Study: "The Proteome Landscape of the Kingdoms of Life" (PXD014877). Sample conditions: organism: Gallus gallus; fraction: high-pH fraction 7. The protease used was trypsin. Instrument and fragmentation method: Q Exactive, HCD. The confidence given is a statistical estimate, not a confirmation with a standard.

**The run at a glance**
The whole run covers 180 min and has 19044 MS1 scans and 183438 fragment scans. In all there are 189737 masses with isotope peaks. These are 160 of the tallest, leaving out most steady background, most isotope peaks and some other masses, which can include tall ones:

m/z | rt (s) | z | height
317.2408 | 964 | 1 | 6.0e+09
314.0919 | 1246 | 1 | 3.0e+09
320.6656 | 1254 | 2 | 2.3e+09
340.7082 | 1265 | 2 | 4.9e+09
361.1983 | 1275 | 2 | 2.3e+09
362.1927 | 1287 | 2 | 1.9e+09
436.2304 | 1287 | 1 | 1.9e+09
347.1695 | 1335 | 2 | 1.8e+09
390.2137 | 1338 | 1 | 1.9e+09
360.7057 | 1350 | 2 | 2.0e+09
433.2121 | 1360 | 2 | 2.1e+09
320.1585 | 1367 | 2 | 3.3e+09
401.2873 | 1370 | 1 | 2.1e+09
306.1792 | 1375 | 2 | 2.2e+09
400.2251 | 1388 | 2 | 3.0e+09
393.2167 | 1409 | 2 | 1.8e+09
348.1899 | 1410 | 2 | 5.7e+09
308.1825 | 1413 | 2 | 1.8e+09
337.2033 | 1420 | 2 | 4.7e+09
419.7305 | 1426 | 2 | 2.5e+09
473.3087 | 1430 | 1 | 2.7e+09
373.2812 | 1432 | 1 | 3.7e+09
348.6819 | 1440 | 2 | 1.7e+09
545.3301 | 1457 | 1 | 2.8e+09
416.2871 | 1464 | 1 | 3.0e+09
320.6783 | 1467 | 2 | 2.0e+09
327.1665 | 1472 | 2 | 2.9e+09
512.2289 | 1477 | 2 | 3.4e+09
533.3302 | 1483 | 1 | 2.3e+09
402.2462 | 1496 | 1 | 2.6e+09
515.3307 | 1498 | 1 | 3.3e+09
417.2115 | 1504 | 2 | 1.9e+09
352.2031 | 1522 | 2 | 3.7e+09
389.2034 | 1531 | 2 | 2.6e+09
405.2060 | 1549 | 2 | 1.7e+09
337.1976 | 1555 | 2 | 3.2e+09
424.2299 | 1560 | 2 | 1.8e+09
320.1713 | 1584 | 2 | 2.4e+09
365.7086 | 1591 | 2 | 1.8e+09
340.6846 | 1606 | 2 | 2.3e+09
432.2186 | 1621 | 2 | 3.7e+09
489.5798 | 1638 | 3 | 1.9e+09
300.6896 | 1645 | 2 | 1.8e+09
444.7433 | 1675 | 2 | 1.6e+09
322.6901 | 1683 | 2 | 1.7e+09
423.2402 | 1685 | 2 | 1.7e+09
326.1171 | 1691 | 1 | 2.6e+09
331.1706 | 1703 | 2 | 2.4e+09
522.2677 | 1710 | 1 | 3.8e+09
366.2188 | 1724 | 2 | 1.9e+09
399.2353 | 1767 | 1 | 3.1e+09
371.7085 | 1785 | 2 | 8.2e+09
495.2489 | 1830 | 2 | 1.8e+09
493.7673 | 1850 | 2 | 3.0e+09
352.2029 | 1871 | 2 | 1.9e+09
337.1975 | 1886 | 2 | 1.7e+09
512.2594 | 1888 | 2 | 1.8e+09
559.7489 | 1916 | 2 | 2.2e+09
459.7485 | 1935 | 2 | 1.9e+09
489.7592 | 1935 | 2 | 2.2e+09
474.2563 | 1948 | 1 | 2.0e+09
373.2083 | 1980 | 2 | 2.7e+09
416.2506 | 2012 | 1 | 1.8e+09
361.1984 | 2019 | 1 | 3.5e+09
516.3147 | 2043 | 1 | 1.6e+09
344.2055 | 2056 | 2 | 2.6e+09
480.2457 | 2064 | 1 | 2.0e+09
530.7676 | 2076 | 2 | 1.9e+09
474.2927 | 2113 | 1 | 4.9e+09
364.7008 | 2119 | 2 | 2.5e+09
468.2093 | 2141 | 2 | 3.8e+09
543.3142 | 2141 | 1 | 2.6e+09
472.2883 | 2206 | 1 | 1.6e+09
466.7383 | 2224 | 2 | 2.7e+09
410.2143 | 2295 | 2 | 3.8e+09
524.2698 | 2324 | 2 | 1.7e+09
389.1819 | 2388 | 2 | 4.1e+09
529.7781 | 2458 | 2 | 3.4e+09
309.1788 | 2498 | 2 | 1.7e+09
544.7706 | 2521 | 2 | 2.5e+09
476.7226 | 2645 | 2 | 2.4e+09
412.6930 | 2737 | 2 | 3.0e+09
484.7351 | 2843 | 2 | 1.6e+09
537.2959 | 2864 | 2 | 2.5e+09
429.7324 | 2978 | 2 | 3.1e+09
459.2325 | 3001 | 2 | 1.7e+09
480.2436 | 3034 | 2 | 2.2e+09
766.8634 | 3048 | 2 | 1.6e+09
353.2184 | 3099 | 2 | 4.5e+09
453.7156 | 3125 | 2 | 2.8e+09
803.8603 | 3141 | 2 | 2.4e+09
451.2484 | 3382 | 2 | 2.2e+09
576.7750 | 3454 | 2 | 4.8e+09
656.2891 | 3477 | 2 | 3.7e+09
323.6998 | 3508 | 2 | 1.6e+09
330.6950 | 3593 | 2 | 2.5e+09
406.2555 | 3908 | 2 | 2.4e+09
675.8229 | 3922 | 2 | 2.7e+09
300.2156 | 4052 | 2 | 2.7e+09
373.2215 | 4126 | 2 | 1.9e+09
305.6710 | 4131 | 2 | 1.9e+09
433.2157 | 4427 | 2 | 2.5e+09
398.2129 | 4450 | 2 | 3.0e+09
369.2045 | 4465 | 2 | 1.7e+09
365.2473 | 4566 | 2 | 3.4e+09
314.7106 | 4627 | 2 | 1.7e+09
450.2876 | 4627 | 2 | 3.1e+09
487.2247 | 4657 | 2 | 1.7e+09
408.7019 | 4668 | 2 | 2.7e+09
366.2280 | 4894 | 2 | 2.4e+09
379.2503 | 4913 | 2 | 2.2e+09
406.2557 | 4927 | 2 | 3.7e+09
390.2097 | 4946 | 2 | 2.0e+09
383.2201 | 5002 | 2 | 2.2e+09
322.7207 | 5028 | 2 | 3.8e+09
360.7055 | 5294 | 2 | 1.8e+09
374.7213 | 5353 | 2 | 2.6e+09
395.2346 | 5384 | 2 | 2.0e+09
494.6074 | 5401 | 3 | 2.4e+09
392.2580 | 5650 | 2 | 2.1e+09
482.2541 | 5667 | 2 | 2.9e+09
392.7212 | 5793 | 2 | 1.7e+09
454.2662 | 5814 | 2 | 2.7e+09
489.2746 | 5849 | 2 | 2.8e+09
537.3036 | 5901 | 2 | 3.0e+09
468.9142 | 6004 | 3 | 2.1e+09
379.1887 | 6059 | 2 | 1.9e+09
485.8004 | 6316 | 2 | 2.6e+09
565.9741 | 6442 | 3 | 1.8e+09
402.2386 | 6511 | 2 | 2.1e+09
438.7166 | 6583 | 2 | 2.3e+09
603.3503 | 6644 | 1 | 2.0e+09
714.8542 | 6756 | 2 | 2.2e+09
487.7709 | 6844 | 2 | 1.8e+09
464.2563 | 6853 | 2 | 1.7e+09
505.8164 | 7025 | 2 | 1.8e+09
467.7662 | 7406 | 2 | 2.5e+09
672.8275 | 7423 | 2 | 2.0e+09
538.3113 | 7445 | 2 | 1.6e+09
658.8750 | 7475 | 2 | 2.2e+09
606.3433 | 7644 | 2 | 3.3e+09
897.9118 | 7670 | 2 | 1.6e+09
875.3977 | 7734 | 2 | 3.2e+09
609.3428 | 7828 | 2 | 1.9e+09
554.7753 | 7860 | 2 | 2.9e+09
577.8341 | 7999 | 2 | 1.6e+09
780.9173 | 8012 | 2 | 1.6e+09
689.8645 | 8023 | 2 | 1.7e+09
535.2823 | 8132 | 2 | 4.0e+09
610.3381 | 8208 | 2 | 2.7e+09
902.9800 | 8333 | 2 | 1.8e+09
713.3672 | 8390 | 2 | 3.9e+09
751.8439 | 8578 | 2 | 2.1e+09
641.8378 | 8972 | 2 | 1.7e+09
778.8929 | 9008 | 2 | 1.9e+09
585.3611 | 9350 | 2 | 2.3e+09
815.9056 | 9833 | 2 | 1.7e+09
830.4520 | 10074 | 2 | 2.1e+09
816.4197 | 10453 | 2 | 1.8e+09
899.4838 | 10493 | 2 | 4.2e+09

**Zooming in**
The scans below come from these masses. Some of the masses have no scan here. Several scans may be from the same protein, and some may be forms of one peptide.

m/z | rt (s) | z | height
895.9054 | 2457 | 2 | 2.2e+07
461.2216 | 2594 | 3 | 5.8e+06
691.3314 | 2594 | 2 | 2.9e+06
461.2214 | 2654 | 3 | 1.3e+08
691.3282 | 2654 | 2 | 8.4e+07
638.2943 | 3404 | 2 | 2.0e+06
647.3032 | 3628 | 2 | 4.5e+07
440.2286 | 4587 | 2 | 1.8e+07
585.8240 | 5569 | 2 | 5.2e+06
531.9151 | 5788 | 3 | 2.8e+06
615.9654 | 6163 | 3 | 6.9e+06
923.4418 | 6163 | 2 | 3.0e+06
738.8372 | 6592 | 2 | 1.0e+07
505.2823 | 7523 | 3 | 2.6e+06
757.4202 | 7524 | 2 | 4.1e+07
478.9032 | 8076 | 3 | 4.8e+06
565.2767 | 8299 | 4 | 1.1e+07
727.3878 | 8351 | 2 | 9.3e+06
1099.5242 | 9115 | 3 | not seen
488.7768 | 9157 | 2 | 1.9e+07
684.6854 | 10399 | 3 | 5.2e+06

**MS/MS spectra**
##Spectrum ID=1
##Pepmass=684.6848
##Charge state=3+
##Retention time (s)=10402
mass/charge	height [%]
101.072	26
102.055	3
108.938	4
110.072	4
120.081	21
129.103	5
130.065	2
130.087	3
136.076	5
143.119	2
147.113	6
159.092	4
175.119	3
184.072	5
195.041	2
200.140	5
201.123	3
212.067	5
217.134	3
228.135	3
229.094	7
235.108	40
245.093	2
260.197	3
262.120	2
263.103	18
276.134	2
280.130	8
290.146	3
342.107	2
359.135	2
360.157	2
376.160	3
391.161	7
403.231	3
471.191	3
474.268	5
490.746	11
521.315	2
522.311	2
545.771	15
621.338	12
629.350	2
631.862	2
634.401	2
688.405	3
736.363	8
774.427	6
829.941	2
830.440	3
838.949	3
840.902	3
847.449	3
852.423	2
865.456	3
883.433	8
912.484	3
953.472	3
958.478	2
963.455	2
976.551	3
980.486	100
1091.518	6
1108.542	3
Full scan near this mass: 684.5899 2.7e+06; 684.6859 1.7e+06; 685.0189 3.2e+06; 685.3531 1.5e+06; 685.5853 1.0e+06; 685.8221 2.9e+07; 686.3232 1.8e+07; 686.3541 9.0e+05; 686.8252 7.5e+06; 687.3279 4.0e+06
Marked peaks:
mz,ion
147.113,y(1)
260.197,y(2)
521.315,y(4)
634.401,y(5)
976.551,y(8)
631.862,y(10)++
688.405,y(11)++
774.427,y(13)++
838.949,y(14)++
912.484,y(15)++
229.094,b(2)
376.160,b(3)
953.472,b(16)++
129.103,y(1)-H2O
130.087,y(1)-NH3
829.941,y(14)-H2O++
830.440,y(14)-NH3++
212.067,b(2)-NH3
359.135,b(3)-NH3
102.055,imm(E)
120.081,imm(F)
Top candidate: NNFEGDLTK[Carbamidomethyl]DNLLNFIK, 0.75
Protein: Protein disulfide-isomerase (P4HB, P09102), if the peptide is right

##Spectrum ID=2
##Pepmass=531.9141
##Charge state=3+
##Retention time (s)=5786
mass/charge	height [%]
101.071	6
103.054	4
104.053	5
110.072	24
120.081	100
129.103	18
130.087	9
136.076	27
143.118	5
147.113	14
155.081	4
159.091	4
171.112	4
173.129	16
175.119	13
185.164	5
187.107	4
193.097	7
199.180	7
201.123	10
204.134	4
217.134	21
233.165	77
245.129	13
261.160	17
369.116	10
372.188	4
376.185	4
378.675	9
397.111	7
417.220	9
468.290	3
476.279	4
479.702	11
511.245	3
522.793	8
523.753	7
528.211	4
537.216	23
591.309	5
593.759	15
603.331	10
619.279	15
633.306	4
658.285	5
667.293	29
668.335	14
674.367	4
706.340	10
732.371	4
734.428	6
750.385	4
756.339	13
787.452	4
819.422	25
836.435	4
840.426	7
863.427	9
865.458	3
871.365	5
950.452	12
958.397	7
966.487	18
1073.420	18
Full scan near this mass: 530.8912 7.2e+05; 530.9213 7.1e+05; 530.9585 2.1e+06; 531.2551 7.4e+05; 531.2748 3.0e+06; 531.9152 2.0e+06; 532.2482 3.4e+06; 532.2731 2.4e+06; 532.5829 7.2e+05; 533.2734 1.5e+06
Marked peaks:
mz,ion
175.119,y(1)
417.220,y(3)
619.279,y(5)
756.339,y(6)
378.675,y(6)++
871.365,y(7)
958.397,y(8)
479.702,y(8)++
1073.420,y(9)
537.216,y(9)++
593.759,y(10)++
667.293,y(11)++
261.160,b(2)
528.211,y(9)-H2O++
658.285,y(11)-H2O++
233.165,a(2)
376.185,int. FID
101.071,imm(Q)
110.072,imm(H)
120.081,imm(F)
Top candidate: FIFIDSDHSDNQR, 0.99
Protein: Protein disulfide-isomerase (P4HB, P09102)

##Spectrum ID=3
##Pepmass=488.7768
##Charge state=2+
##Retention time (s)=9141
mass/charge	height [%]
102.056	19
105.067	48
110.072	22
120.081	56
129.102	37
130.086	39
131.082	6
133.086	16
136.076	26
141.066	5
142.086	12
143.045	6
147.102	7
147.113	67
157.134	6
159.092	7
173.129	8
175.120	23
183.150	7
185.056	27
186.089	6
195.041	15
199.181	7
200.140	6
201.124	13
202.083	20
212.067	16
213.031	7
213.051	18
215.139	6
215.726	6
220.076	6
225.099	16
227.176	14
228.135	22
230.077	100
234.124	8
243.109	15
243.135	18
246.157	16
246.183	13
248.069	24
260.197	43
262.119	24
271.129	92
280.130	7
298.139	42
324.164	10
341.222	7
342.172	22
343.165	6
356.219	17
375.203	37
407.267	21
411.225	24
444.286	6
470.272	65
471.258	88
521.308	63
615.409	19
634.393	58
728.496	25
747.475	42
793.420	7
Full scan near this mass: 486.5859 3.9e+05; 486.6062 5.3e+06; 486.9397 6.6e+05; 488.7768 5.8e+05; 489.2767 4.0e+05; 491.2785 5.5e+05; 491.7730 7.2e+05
Marked peaks:
mz,ion
147.113,y(1)
260.197,y(2)
407.267,y(3)
521.308,y(4)
634.393,y(5)
747.475,y(6)
230.077,b(2)
343.165,b(3)
129.102,y(1)-H2O
130.086,y(1)-NH3
212.067,b(2)-H2O
213.051,b(2)-NH3
202.083,a(2)
341.222,int. NLL
375.203,int. LNF
120.081,imm(F)
Top candidate: DNLLNFIK, 0.95
Protein: Protein disulfide-isomerase (P4HB, P09102) (or a close relative)

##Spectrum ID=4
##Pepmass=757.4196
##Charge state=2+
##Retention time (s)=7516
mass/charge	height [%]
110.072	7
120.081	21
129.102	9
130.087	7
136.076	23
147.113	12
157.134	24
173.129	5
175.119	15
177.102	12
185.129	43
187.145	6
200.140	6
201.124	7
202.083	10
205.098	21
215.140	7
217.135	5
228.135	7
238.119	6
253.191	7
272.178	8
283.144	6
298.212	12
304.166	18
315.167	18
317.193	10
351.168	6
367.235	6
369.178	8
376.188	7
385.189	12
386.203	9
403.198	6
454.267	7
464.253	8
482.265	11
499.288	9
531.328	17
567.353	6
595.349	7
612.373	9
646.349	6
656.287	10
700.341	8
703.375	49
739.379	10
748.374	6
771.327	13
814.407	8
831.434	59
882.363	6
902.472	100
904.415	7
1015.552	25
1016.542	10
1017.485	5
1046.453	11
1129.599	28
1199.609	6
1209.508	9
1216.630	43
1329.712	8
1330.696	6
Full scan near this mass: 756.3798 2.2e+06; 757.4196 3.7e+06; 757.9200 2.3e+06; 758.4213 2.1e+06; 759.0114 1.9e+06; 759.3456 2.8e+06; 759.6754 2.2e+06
Marked peaks:
mz,ion
175.119,y(1)
317.193,y(3)
531.328,y(5)
646.349,y(6)
703.375,y(7)
831.434,y(8)
902.472,y(9)
1015.552,y(10)
1129.599,y(11)
1216.630,y(12)
1329.712,y(13)
185.129,b(2)
298.212,b(3)
499.288,b(5)
612.373,b(6)
814.407,y(8)-NH3
1199.609,y(12)-NH3
367.235,b(4)-H2O
482.265,b(5)-NH3
595.349,b(6)-NH3
157.134,a(2)
173.129,int. LS-CO
187.145,int. TL-CO
200.140,int. NL-CO
201.124,int. LS
202.083,int. SN
215.140,int. TL
228.135,int. NL
315.167,int. LSN
386.203,int. SNLA
Top candidate: ALLSNLAQGDTLAAR, 0.99
Protein: AT-rich interaction domain 1B (ARID1B, A0A8V0XLF1)

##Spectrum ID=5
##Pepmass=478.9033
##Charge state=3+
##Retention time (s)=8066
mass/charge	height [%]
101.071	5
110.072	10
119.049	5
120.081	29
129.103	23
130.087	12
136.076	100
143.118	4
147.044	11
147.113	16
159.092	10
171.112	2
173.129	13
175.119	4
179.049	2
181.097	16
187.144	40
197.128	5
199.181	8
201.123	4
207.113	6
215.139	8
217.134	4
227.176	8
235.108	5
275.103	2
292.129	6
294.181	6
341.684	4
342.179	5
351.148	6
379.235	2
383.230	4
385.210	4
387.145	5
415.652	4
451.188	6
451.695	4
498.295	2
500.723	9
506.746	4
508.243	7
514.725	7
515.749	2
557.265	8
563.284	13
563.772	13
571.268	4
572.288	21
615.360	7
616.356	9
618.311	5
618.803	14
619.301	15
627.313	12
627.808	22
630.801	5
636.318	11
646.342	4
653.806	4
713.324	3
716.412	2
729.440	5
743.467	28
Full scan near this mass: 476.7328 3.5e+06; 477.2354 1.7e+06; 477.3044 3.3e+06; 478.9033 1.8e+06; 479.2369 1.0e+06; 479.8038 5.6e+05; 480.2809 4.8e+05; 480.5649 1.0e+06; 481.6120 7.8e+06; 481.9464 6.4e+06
Marked peaks:
mz,ion
147.113,y(1)
294.181,y(2)
515.749,y(9)++
572.288,y(10)++
636.318,y(11)++
292.129,b(2)
129.103,y(1)-H2O
130.087,y(1)-NH3
506.746,y(9)-H2O++
563.284,y(10)-H2O++
563.772,y(10)-NH3++
627.313,y(11)-H2O++
627.808,y(11)-NH3++
275.103,b(2)-NH3
173.129,int. LS-CO
201.123,int. LS
101.071,imm(Q)
120.081,imm(F)
136.076,imm(Y)
Top candidate: YQLSQDGVVLFK, carrying a calcium ion in place of two protons (+37.947 Da) at an undetermined site, 0.40
Protein: Protein disulfide-isomerase (P4HB, P09102), if the peptide is right

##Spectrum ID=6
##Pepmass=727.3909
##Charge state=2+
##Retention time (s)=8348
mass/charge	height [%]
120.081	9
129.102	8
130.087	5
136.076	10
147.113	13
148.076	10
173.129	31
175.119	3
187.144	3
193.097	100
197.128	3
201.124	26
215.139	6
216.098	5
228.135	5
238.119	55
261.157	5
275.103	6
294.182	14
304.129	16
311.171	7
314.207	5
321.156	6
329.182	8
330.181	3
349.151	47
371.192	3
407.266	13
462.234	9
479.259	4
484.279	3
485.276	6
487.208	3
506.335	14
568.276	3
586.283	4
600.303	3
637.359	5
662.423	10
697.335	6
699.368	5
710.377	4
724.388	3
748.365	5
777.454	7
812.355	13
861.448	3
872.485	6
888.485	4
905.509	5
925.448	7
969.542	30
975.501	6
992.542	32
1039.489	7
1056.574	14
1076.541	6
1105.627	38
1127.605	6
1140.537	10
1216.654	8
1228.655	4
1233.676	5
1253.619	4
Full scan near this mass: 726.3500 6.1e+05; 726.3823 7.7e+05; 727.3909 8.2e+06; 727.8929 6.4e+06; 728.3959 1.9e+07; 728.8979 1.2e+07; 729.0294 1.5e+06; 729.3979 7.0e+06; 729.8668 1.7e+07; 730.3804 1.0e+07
Marked peaks:
mz,ion
147.113,y(1)
294.182,y(2)
407.266,y(3)
506.335,y(4)
662.423,y(6)
777.454,y(7)
905.509,y(8)
992.542,y(9)
1105.627,y(10)
1233.676,y(11)
349.151,b(2)
462.234,b(3)
129.102,y(1)-H2O
130.087,y(1)-NH3
888.485,y(8)-NH3
1216.654,y(11)-NH3
193.097,a(1)
321.156,a(2)
173.129,int. LS-CO
201.124,int. LS
216.098,int. SQ
311.171,int. QLS-H2O
329.182,int. QLS
371.192,int. DGVV
120.081,imm(F)
136.076,imm(Y)
Top candidate: [Carbamidomethyl]-YQLSQDGVVLFK, 0.85
Protein: Protein disulfide-isomerase (P4HB, P09102)

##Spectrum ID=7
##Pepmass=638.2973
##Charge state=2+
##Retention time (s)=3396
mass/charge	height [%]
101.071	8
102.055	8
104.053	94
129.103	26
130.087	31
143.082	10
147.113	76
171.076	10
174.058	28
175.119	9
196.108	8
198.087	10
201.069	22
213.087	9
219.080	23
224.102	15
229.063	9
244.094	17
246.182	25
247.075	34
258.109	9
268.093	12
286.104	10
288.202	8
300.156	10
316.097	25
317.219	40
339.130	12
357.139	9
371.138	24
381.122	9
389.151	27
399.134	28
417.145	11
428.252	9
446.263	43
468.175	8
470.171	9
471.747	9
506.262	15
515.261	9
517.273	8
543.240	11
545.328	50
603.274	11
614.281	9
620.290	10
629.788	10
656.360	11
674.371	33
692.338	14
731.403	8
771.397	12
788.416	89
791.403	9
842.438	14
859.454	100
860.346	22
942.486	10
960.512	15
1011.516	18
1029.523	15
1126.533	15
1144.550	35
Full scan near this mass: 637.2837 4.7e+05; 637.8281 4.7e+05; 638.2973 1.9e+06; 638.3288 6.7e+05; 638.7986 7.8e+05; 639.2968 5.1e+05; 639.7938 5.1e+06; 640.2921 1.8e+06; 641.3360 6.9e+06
Marked peaks:
mz,ion
147.113,y(1)
246.182,y(2)
317.219,y(3)
446.263,y(4)
545.328,y(5)
674.371,y(6)
788.416,y(7)
859.454,y(8)
942.486,y(9)
471.747,y(9)++
1029.523,y(10)
515.261,y(10)++
1144.550,y(11)
247.075,b(2)
417.145,b(4)
129.103,y(1)-H2O
130.087,y(1)-NH3
428.252,y(4)-H2O
656.360,y(6)-H2O
771.397,y(7)-NH3
1011.516,y(10)-H2O
506.262,y(10)-H2O++
1126.533,y(11)-H2O
229.063,b(2)-H2O
316.097,b(3)-H2O
399.134,b(4)-H2O
470.171,b(5)-H2O
219.080,a(2)
389.151,a(4)
629.788,p-NH3++
143.082,int. ST[Dehydrated]-CO
171.076,int. ST[Dehydrated]
244.094,int. NE
268.093,int. DST[Dehydrated]-H2O
286.104,int. DST[Dehydrated]
300.156,int. VEA
357.139,int. DST[Dehydrated]A
102.055,imm(E)
104.053,imm(M)
Top candidate: MDST[Dehydrated]ANEVEAVK, 0.50; MDS[Dehydrated]TANEVEAVK, 0.35
The doubt is over which residue is modified.
Protein: Protein disulfide-isomerase (P4HB, P09102)

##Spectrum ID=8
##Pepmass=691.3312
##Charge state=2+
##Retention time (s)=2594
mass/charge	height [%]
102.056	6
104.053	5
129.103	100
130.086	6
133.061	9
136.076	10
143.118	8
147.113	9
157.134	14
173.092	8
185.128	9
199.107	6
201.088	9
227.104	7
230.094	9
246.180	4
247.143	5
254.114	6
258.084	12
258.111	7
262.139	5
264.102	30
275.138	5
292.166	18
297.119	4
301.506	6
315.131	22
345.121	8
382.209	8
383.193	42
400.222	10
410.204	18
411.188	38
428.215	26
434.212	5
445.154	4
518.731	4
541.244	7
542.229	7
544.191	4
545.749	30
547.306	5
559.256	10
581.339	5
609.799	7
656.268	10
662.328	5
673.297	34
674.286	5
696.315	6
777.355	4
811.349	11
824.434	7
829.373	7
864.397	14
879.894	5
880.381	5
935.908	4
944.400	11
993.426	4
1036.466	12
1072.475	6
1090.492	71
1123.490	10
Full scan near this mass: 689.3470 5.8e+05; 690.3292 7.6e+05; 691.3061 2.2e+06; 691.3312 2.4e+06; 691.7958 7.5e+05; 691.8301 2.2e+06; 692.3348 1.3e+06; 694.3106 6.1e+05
Marked peaks:
mz,ion
147.113,y(1)
262.139,y(2)
547.306,y(5)
662.328,y(6)
777.355,y(7)
864.397,y(8)
993.426,y(9)
1090.492,y(10)
545.749,y(10)++
609.799,y(11)++
292.166,b(2)
129.103,y(1)-H2O
130.086,y(1)-NH3
1072.475,y(10)-H2O
275.138,b(2)-NH3
544.191,int. PESDD
102.056,imm(E)
136.076,imm(Y)
Top candidate: YKPESDDLTADK, 0.99
Protein: Protein disulfide-isomerase (P4HB, P09102)

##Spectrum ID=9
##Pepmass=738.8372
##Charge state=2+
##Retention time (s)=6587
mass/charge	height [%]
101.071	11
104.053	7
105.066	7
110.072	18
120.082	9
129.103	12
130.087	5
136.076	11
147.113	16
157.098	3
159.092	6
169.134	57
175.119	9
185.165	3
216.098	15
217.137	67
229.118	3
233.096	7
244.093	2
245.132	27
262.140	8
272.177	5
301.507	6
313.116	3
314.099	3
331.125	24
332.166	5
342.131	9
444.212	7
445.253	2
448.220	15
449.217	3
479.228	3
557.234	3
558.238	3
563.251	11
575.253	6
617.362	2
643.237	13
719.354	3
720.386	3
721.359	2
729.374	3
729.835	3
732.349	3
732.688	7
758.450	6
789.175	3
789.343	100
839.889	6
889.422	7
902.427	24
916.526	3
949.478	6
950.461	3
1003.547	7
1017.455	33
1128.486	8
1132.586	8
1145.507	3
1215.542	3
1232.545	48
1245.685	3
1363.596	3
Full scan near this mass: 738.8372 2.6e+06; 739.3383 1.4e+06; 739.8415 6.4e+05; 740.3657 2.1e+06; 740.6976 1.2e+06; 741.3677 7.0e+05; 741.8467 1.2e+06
Marked peaks:
mz,ion
147.113,y(1)
262.140,y(2)
448.220,y(3)
563.251,y(4)
789.343,y(6)
902.427,y(7)
1017.455,y(8)
1145.507,y(9)
1232.545,y(10)
1363.596,y(11)
245.132,b(2)
332.166,b(3)
575.253,b(5)
1215.542,b(10)
129.103,y(1)-H2O
130.087,y(1)-NH3
1128.486,y(9)-NH3
557.234,b(5)-H2O
217.137,a(2)
729.835,p-H2O++
216.098,int. SQ
229.118,int. DL
244.093,int. QD
313.116,int. SQD-H2O
331.125,int. SQD
342.131,int. PED
444.212,int. SQDL
643.237,int. PEDWD
101.071,imm(Q)
104.053,imm(M)
159.092,imm(W)
Top candidate: LMSQDLPEDWDK, 0.85; LMSQDIPEDWDK, 0.10
The I/L forms fit the peaks equally well.
Protein: Protein disulfide-isomerase (P4HB, P09102)

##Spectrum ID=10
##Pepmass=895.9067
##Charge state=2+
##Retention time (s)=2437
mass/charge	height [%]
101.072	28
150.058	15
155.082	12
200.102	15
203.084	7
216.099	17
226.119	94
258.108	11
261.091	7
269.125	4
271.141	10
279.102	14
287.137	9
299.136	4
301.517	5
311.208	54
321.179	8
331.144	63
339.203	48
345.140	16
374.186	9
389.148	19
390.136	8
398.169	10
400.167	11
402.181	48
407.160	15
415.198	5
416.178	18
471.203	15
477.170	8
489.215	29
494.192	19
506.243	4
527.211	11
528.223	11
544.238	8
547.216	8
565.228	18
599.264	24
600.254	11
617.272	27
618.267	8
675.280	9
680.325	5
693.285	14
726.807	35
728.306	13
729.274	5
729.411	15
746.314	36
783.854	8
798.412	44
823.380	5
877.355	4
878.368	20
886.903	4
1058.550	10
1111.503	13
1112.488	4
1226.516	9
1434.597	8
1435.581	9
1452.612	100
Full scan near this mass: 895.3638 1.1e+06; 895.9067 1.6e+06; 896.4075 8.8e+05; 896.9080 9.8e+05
Marked peaks:
mz,ion
321.179,y(3)
823.380,y(8)
1226.516,y(12)
1452.612,y(14)
726.807,y(14)++
155.082,b(2)
226.119,b(3)
339.203,b(4)
680.325,b(7)
1112.488,b(12)
1434.597,y(14)-H2O
1435.581,y(14)-NH3
311.208,a(4)
886.903,p-H2O++
101.072,imm(Q)
Top candidate: PGALPEDSNSGSQTESSK, 0.90
Protein: AT-rich interaction domain 1B (ARID1B, A0A8V0XLF1)

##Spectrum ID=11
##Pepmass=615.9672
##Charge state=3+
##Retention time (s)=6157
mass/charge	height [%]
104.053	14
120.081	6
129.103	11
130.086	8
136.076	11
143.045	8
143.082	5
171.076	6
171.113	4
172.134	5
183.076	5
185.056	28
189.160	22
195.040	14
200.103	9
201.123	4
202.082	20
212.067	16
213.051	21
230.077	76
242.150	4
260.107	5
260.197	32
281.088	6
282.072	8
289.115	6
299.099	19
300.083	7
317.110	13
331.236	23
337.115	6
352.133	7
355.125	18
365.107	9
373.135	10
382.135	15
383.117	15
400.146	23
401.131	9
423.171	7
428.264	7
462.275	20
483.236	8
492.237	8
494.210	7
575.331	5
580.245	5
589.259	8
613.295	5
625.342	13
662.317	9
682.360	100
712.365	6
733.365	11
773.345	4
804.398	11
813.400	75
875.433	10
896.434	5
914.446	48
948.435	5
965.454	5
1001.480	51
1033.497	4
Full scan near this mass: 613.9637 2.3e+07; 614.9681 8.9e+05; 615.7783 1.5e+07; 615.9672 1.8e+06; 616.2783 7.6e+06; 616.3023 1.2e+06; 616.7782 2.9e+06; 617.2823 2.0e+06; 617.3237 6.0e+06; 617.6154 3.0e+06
Marked peaks:
mz,ion
662.317,y(6)
733.365,y(7)
804.398,y(8)
875.433,y(9)
200.103,b(2)
613.295,b(7)
712.365,b(8)
183.076,b(2)-NH3
104.053,imm(M)
Top candidate: AQEAAAAVMQAAANSAQSR, 0.90
Protein: AT-rich interaction domain 1B (ARID1B, A0A8V0XLF1)

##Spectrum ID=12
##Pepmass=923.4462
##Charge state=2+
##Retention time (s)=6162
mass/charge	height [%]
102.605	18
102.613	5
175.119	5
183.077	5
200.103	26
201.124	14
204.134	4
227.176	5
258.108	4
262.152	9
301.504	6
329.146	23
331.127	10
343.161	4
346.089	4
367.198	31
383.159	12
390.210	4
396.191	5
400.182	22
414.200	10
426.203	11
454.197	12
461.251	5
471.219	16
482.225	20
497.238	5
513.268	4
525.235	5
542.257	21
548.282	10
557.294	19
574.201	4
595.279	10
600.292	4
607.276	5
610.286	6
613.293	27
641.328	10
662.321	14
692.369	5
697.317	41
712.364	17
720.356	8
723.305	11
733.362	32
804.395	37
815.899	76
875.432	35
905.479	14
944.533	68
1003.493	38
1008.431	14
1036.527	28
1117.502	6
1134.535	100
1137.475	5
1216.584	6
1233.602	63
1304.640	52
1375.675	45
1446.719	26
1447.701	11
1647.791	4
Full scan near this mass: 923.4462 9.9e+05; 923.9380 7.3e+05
Same neutral mass as scan 11, in a different charge state and at about the same time. Recurring here: that scan's b(2), b(7), b(8), y(6), y(7), y(8) and y(9).
Marked peaks:
mz,ion
175.119,y(1)
262.152,y(2)
390.210,y(3)
461.251,y(4)
548.282,y(5)
662.321,y(6)
733.362,y(7)
804.395,y(8)
875.432,y(9)
1003.493,y(10)
1134.535,y(11)
1233.602,y(12)
1304.640,y(13)
1375.675,y(14)
1446.719,y(15)
200.103,b(2)
329.146,b(3)
400.182,b(4)
471.219,b(5)
542.257,b(6)
613.293,b(7)
712.364,b(8)
1117.502,y(11)-NH3
1216.584,y(12)-NH3
183.077,b(2)-NH3
383.159,b(4)-NH3
454.197,b(5)-NH3
525.235,b(6)-NH3
595.279,b(7)-H2O
258.108,int. QE
343.161,int. EAAA
Top candidate: AQEAAAAVMQAAANSAQSR, 0.99
Protein: AT-rich interaction domain 1B (ARID1B, A0A8V0XLF1)

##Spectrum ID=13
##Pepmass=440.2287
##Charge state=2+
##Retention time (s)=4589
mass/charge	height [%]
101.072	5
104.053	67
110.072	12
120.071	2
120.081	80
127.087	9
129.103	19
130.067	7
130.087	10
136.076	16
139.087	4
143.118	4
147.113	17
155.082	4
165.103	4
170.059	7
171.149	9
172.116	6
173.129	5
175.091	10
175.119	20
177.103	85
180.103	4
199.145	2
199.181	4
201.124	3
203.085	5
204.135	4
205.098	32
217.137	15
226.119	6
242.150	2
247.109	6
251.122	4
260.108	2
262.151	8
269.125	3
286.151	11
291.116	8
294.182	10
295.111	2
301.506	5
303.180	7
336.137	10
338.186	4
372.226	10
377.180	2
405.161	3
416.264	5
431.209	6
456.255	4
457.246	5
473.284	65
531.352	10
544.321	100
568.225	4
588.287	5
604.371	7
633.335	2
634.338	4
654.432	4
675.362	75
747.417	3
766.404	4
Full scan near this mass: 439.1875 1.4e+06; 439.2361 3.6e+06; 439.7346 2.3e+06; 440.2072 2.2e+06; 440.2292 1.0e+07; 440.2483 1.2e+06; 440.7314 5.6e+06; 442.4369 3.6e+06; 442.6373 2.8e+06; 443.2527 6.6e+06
Marked peaks:
mz,ion
175.119,y(1)
303.180,y(2)
416.264,y(3)
473.284,y(4)
544.321,y(5)
675.362,y(6)
338.186,y(6)++
205.098,b(2)
336.137,b(3)
286.151,y(2)-NH3
456.255,y(4)-NH3
177.103,a(2)
175.091,int. MA-CO
203.085,int. MA
242.150,int. IQ
260.108,int. MAG
101.072,imm(Q)
104.053,imm(M)
120.081,imm(F)
Top candidate: GFMAGIQR, 0.95
Protein: AT-rich interaction domain 1B (ARID1B, A0A8V0XLF1)

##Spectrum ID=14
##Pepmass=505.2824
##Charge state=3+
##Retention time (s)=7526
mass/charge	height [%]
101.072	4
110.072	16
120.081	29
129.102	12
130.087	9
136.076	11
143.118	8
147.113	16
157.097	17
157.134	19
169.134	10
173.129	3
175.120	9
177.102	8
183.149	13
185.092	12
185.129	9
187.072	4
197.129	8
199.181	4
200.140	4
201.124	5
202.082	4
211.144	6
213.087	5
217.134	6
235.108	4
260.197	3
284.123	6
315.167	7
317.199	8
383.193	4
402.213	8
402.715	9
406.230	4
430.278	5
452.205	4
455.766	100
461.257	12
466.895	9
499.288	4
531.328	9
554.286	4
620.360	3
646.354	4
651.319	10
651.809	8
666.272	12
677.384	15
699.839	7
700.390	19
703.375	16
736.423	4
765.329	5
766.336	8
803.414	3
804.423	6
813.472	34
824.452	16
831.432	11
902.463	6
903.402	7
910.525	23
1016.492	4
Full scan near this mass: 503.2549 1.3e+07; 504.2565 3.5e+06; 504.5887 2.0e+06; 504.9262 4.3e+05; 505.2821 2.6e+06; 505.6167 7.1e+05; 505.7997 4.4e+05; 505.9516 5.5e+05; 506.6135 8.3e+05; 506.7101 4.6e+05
The same neutral mass as scan 4, at another charge and at about the same time. The peaks in common include scan 4's b(2), b(5), y(1), y(5), y(6), y(7) and y(8).
Marked peaks:
mz,ion
175.120,y(1)
430.278,y(4)
531.328,y(5)
646.354,y(6)
703.375,y(7)
831.432,y(8)
185.129,b(2)
499.288,b(5)
315.167,y(6)-NH3++
157.134,a(2)
101.072,imm(Q)
Top candidate: ALLSNLAQGDTLAAR, 0.99
Protein: AT-rich interaction domain 1B (ARID1B, A0A8V0XLF1)

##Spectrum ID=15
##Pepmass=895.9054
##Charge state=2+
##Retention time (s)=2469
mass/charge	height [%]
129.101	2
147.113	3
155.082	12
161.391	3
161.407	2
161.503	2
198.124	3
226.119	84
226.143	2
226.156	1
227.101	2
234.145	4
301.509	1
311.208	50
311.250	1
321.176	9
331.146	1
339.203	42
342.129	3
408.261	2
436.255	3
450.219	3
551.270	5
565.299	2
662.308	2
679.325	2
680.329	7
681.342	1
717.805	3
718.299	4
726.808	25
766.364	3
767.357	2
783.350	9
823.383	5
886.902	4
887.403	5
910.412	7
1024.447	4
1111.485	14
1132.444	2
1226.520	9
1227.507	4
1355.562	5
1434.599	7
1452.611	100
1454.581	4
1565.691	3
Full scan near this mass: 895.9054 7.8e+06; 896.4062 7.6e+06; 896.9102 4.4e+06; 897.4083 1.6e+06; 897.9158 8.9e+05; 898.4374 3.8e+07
The same precursor as scan 10. Recurring here: scan 10's b(3), b(4), b(7), y(3), y(8), y(12), y(14) and y(14)++.
Marked peaks:
mz,ion
147.113,y(1)
234.145,y(2)
321.176,y(3)
450.219,y(4)
551.270,y(5)
679.325,y(6)
766.364,y(7)
823.383,y(8)
910.412,y(9)
1024.447,y(10)
1111.485,y(11)
1226.520,y(12)
1355.562,y(13)
1452.611,y(14)
726.808,y(14)++
1565.691,y(15)
783.350,y(15)++
155.082,b(2)
226.119,b(3)
339.203,b(4)
436.255,b(5)
565.299,b(6)
680.329,b(7)
767.357,b(8)
129.101,y(1)-H2O
1434.599,y(14)-H2O
717.805,y(14)-H2O++
718.299,y(14)-NH3++
662.308,b(7)-H2O
198.124,a(3)
311.208,a(4)
408.261,a(5)
886.902,p-H2O++
227.101,int. PE
342.129,int. PED
887.403,p-H2O++ M+1
Top candidate: PGALPEDSNSGSQTESSK, 0.99
Protein: AT-rich interaction domain 1B (ARID1B, A0A8V0XLF1)

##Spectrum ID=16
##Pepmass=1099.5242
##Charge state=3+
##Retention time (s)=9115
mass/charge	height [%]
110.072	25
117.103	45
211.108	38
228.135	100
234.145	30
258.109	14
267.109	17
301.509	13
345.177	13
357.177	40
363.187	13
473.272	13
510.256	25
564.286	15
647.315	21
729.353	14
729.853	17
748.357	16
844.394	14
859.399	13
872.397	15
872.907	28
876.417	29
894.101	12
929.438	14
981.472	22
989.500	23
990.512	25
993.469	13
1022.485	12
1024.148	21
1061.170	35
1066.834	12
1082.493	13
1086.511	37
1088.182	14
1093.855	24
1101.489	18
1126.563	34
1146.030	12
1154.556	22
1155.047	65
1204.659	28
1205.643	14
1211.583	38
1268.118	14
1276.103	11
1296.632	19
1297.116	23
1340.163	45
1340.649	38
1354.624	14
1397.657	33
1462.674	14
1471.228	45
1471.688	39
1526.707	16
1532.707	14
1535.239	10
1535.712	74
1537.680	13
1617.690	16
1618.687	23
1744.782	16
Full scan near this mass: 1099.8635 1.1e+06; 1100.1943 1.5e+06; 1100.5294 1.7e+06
Marked peaks:
mz,ion
234.145,y(2)
363.187,y(3)
510.256,y(4)
647.315,y(5)
748.357,y(6)
729.353,y(12)++
872.397,y(16)++
1535.239,y(27)++
228.135,b(2)
357.177,b(3)
876.417,b(8)
989.500,b(9)
1126.563,b(10)
1154.556,b(21)++
345.177,y(3)-H2O
1526.707,y(27)-NH3++
211.108,b(2)-NH3
859.399,b(8)-NH3
1146.030,b(21)-NH3++
1093.855,p-NH3+++
110.072,imm(H)
729.853,y(12)++ M+1
872.907,y(16)++ M+1
990.512,b(9) M+1
Top candidate: VQEFDSGLLHWQLGGGDTTEHIQTHFESK, 0.90
Protein: AT-rich interaction domain 1B (ARID1B, A0A8V0XLF1)

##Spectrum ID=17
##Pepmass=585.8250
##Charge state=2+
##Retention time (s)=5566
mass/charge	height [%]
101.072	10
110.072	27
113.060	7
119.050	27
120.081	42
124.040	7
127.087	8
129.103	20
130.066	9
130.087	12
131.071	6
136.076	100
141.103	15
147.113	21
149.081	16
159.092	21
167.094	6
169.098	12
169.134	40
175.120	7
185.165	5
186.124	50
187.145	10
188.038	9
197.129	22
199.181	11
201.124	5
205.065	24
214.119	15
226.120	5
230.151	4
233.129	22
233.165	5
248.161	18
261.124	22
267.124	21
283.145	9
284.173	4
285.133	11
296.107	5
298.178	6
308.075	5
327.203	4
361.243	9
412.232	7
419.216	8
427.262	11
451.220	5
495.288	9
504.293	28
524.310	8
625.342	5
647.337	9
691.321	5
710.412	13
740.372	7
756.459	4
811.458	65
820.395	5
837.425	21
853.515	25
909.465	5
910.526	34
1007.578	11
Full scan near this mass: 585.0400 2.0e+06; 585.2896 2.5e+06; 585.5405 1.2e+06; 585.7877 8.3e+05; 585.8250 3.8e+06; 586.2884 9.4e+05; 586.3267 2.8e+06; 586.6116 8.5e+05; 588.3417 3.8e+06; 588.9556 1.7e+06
Marked peaks:
mz,ion
147.113,y(1)
248.161,y(2)
361.243,y(3)
524.310,y(4)
710.412,y(6)
811.458,y(7)
910.526,y(8)
1007.578,y(9)
504.293,y(9)++
261.124,b(2)
647.337,b(6)
129.103,y(1)-H2O
130.087,y(1)-NH3
230.151,y(2)-H2O
495.288,y(9)-H2O++
233.129,a(2)
298.178,int. PVT
451.220,int. TSVY
136.076,imm(Y)
Top candidate: YPVTSVYITK, 0.99
Protein: Centriolar coiled-coil protein 110 (CCP110, A0A8V0ZH40)

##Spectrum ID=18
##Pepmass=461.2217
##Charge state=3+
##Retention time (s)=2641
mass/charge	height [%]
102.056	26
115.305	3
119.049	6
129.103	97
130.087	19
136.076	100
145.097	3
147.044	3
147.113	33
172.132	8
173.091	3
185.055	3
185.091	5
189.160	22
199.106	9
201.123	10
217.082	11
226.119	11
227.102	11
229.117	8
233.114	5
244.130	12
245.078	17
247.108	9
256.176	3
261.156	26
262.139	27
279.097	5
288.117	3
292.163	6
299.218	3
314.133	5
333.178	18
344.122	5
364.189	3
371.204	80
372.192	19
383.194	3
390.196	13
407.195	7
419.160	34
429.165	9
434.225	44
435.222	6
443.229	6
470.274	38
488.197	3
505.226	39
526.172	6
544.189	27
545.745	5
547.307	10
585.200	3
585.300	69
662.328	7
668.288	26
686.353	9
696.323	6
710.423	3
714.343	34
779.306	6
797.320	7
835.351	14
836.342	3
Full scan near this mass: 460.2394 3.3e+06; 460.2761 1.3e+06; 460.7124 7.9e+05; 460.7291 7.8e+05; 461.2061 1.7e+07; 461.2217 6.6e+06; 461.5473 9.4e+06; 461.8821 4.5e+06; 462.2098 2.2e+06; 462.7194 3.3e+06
Same neutral mass as scan 8, at another charge. Recurring here: that scan's b(2), y(1), y(2), y(5), y(6) and y(10)++.
Marked peaks:
mz,ion
147.113,y(1)
262.139,y(2)
333.178,y(3)
434.225,y(4)
547.307,y(5)
662.328,y(6)
545.745,y(10)++
292.163,b(2)
835.351,b(7)
129.103,y(1)-H2O
130.087,y(1)-NH3
244.130,y(2)-H2O
371.204,b(3)-H2O
372.192,b(3)-NH3
288.117,int. TAD
314.133,int. PES
544.189,int. PESDD
102.056,imm(E)
136.076,imm(Y)
Top candidate: YKPESDDLTADK, 0.99
Protein: Protein disulfide-isomerase (P4HB, P09102)
Likely interfering peptide: RVDVDEYDENK, charge 3, m/z 461.21; its peaks: b(2) 256.176, y(2) 261.156, y(3) 390.196, b(4) 470.274, y(4) 505.226, b(5) 585.300, y(5) 668.288, b(6) 714.343

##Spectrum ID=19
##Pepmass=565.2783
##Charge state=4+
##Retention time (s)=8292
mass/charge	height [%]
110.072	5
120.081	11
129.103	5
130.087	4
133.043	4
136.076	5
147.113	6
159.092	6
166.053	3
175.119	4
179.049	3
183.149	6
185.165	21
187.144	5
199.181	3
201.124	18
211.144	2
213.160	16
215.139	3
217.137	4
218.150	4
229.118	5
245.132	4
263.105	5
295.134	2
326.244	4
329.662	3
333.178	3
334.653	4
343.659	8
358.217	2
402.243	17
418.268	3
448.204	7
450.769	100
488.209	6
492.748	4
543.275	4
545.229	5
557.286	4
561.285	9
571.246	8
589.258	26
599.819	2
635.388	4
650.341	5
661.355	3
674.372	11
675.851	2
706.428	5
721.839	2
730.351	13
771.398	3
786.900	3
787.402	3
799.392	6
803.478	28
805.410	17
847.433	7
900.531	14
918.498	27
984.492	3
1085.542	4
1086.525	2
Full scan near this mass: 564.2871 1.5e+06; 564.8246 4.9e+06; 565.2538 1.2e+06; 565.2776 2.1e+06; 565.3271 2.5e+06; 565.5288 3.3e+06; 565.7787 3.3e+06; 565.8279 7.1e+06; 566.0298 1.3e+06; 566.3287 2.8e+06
Marked peaks:
mz,ion
147.113,y(1)
218.150,y(2)
418.268,y(4)
661.355,y(6)
847.433,y(7)
984.492,y(8)
492.748,y(8)++
1085.542,y(9)
543.275,y(9)++
599.819,y(10)++
650.341,y(11)++
730.351,y(12)++
786.900,y(13)++
557.286,y(14)+++
488.209,b(4)
589.258,b(5)
295.134,b(5)++
343.659,b(6)++
799.392,b(7)
129.103,y(1)-H2O
130.087,y(1)-NH3
201.124,y(2)-NH3
721.839,y(12)-NH3++
571.246,b(5)-H2O
334.653,b(6)-H2O++
771.398,a(7)
110.072,imm(H)
133.043,imm(C(cam))
159.092,imm(W)
787.402,y(13)++ M+1
Top candidate: SRDETPLC[Carbamidomethyl]TITHWQDSLAK, 0.99
Protein: AT-rich interaction domain 1B (ARID1B, A0A8V0XLF1)

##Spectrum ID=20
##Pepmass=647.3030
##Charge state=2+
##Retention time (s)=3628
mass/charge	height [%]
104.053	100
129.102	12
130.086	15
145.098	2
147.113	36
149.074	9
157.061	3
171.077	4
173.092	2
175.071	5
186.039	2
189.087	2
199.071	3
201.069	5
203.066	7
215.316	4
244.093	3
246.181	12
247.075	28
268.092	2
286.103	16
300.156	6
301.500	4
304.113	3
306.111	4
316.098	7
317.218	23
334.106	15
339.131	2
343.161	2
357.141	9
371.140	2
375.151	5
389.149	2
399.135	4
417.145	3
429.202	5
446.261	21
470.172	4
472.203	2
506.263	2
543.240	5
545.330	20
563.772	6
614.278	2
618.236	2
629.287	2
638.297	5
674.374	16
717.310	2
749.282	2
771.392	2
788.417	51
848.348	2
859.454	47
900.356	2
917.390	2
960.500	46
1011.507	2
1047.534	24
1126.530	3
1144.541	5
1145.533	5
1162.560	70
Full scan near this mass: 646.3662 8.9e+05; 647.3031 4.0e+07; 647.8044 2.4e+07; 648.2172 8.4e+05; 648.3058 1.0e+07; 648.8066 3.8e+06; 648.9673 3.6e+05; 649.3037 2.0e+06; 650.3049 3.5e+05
Marked peaks:
mz,ion
147.113,y(1)
246.181,y(2)
317.218,y(3)
446.261,y(4)
545.330,y(5)
674.374,y(6)
788.417,y(7)
859.454,y(8)
960.500,y(9)
1047.534,y(10)
1162.560,y(11)
247.075,b(2)
334.106,b(3)
749.282,b(7)
848.348,b(8)
129.102,y(1)-H2O
130.086,y(1)-NH3
771.392,y(7)-NH3
1144.541,y(11)-H2O
1145.533,y(11)-NH3
316.098,b(3)-H2O
417.145,b(4)-H2O
306.111,a(3)
638.297,p-H2O++
145.098,int. TA-CO
171.077,int. ST-H2O
173.092,int. TA
175.071,int. DS-CO
189.087,int. ST
203.066,int. DS
244.093,int. NE
286.103,int. DST-H2O
300.156,int. VEA
304.113,int. DST
343.161,int. NEV
375.151,int. DSTA
429.202,int. EVEA
472.203,int. NEVE
104.053,imm(M)
Top candidate: MDSTANEVEAVK, 0.99
Protein: Protein disulfide-isomerase (P4HB, P09102)

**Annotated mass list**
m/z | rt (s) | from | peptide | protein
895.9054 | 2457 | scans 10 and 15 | PGALPEDSNSGSQTESSK | ARID1B
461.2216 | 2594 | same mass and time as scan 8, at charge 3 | YKPESDDLTADK | P4HB
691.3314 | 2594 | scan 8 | YKPESDDLTADK | P4HB
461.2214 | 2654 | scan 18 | YKPESDDLTADK | P4HB
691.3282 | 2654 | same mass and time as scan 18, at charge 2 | YKPESDDLTADK | P4HB
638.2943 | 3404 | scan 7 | MDST[Dehydrated]ANEVEAVK (site uncertain) | P4HB
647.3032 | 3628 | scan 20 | MDSTANEVEAVK | P4HB
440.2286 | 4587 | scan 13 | GFMAGIQR | ARID1B
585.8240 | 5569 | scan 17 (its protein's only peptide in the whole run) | YPVTSVYITK | CCP110 (rests on one peptide)
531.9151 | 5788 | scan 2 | FIFIDSDHSDNQR | P4HB
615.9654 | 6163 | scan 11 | AQEAAAAVMQAAANSAQSR | ARID1B
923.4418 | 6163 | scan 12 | AQEAAAAVMQAAANSAQSR | ARID1B
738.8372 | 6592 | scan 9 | LMSQDLPEDWDK | P4HB
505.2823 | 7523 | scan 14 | ALLSNLAQGDTLAAR | ARID1B
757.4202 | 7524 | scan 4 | ALLSNLAQGDTLAAR | ARID1B
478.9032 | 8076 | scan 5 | YQLSQDGVVLFK + a calcium ion in place of two protons (+37.947 Da) (site open) (only a guess) | P4HB, if the peptide is right
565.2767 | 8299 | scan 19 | SRDETPLC[Carbamidomethyl]TITHWQDSLAK | ARID1B
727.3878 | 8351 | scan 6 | [Carbamidomethyl]-YQLSQDGVVLFK | P4HB
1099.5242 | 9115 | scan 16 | VQEFDSGLLHWQLGGGDTTEHIQTHFESK | ARID1B
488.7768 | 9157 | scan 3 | DNLLNFIK | P4HB (or a close relative)
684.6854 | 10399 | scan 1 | NNFEGDLTK[Carbamidomethyl]DNLLNFIK (uncertain) | P4HB, if the peptide is right

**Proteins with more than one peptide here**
- Scans 2, 3, 6, 7, 8, 9, 18 and 20: 6 peptides of Protein disulfide-isomerase (P4HB, P09102). These scans cover residues 201-212, 228-235, 293-305, 332-343, 360-371 and 430-441 of its 515 residues. 1 of the peptides could also come from a close relative. Scans 1 and 5 may belong here too.
- Scans 4, 10, 11, 12, 13, 14, 15, 16 and 19: 6 peptides of AT-rich interaction domain 1B (ARID1B, A0A8V0XLF1). These scans cover residues 770-777, 921-939, 1878-1906, 1954-1971, 1994-2012 and 2202-2216 of its 2318 residues.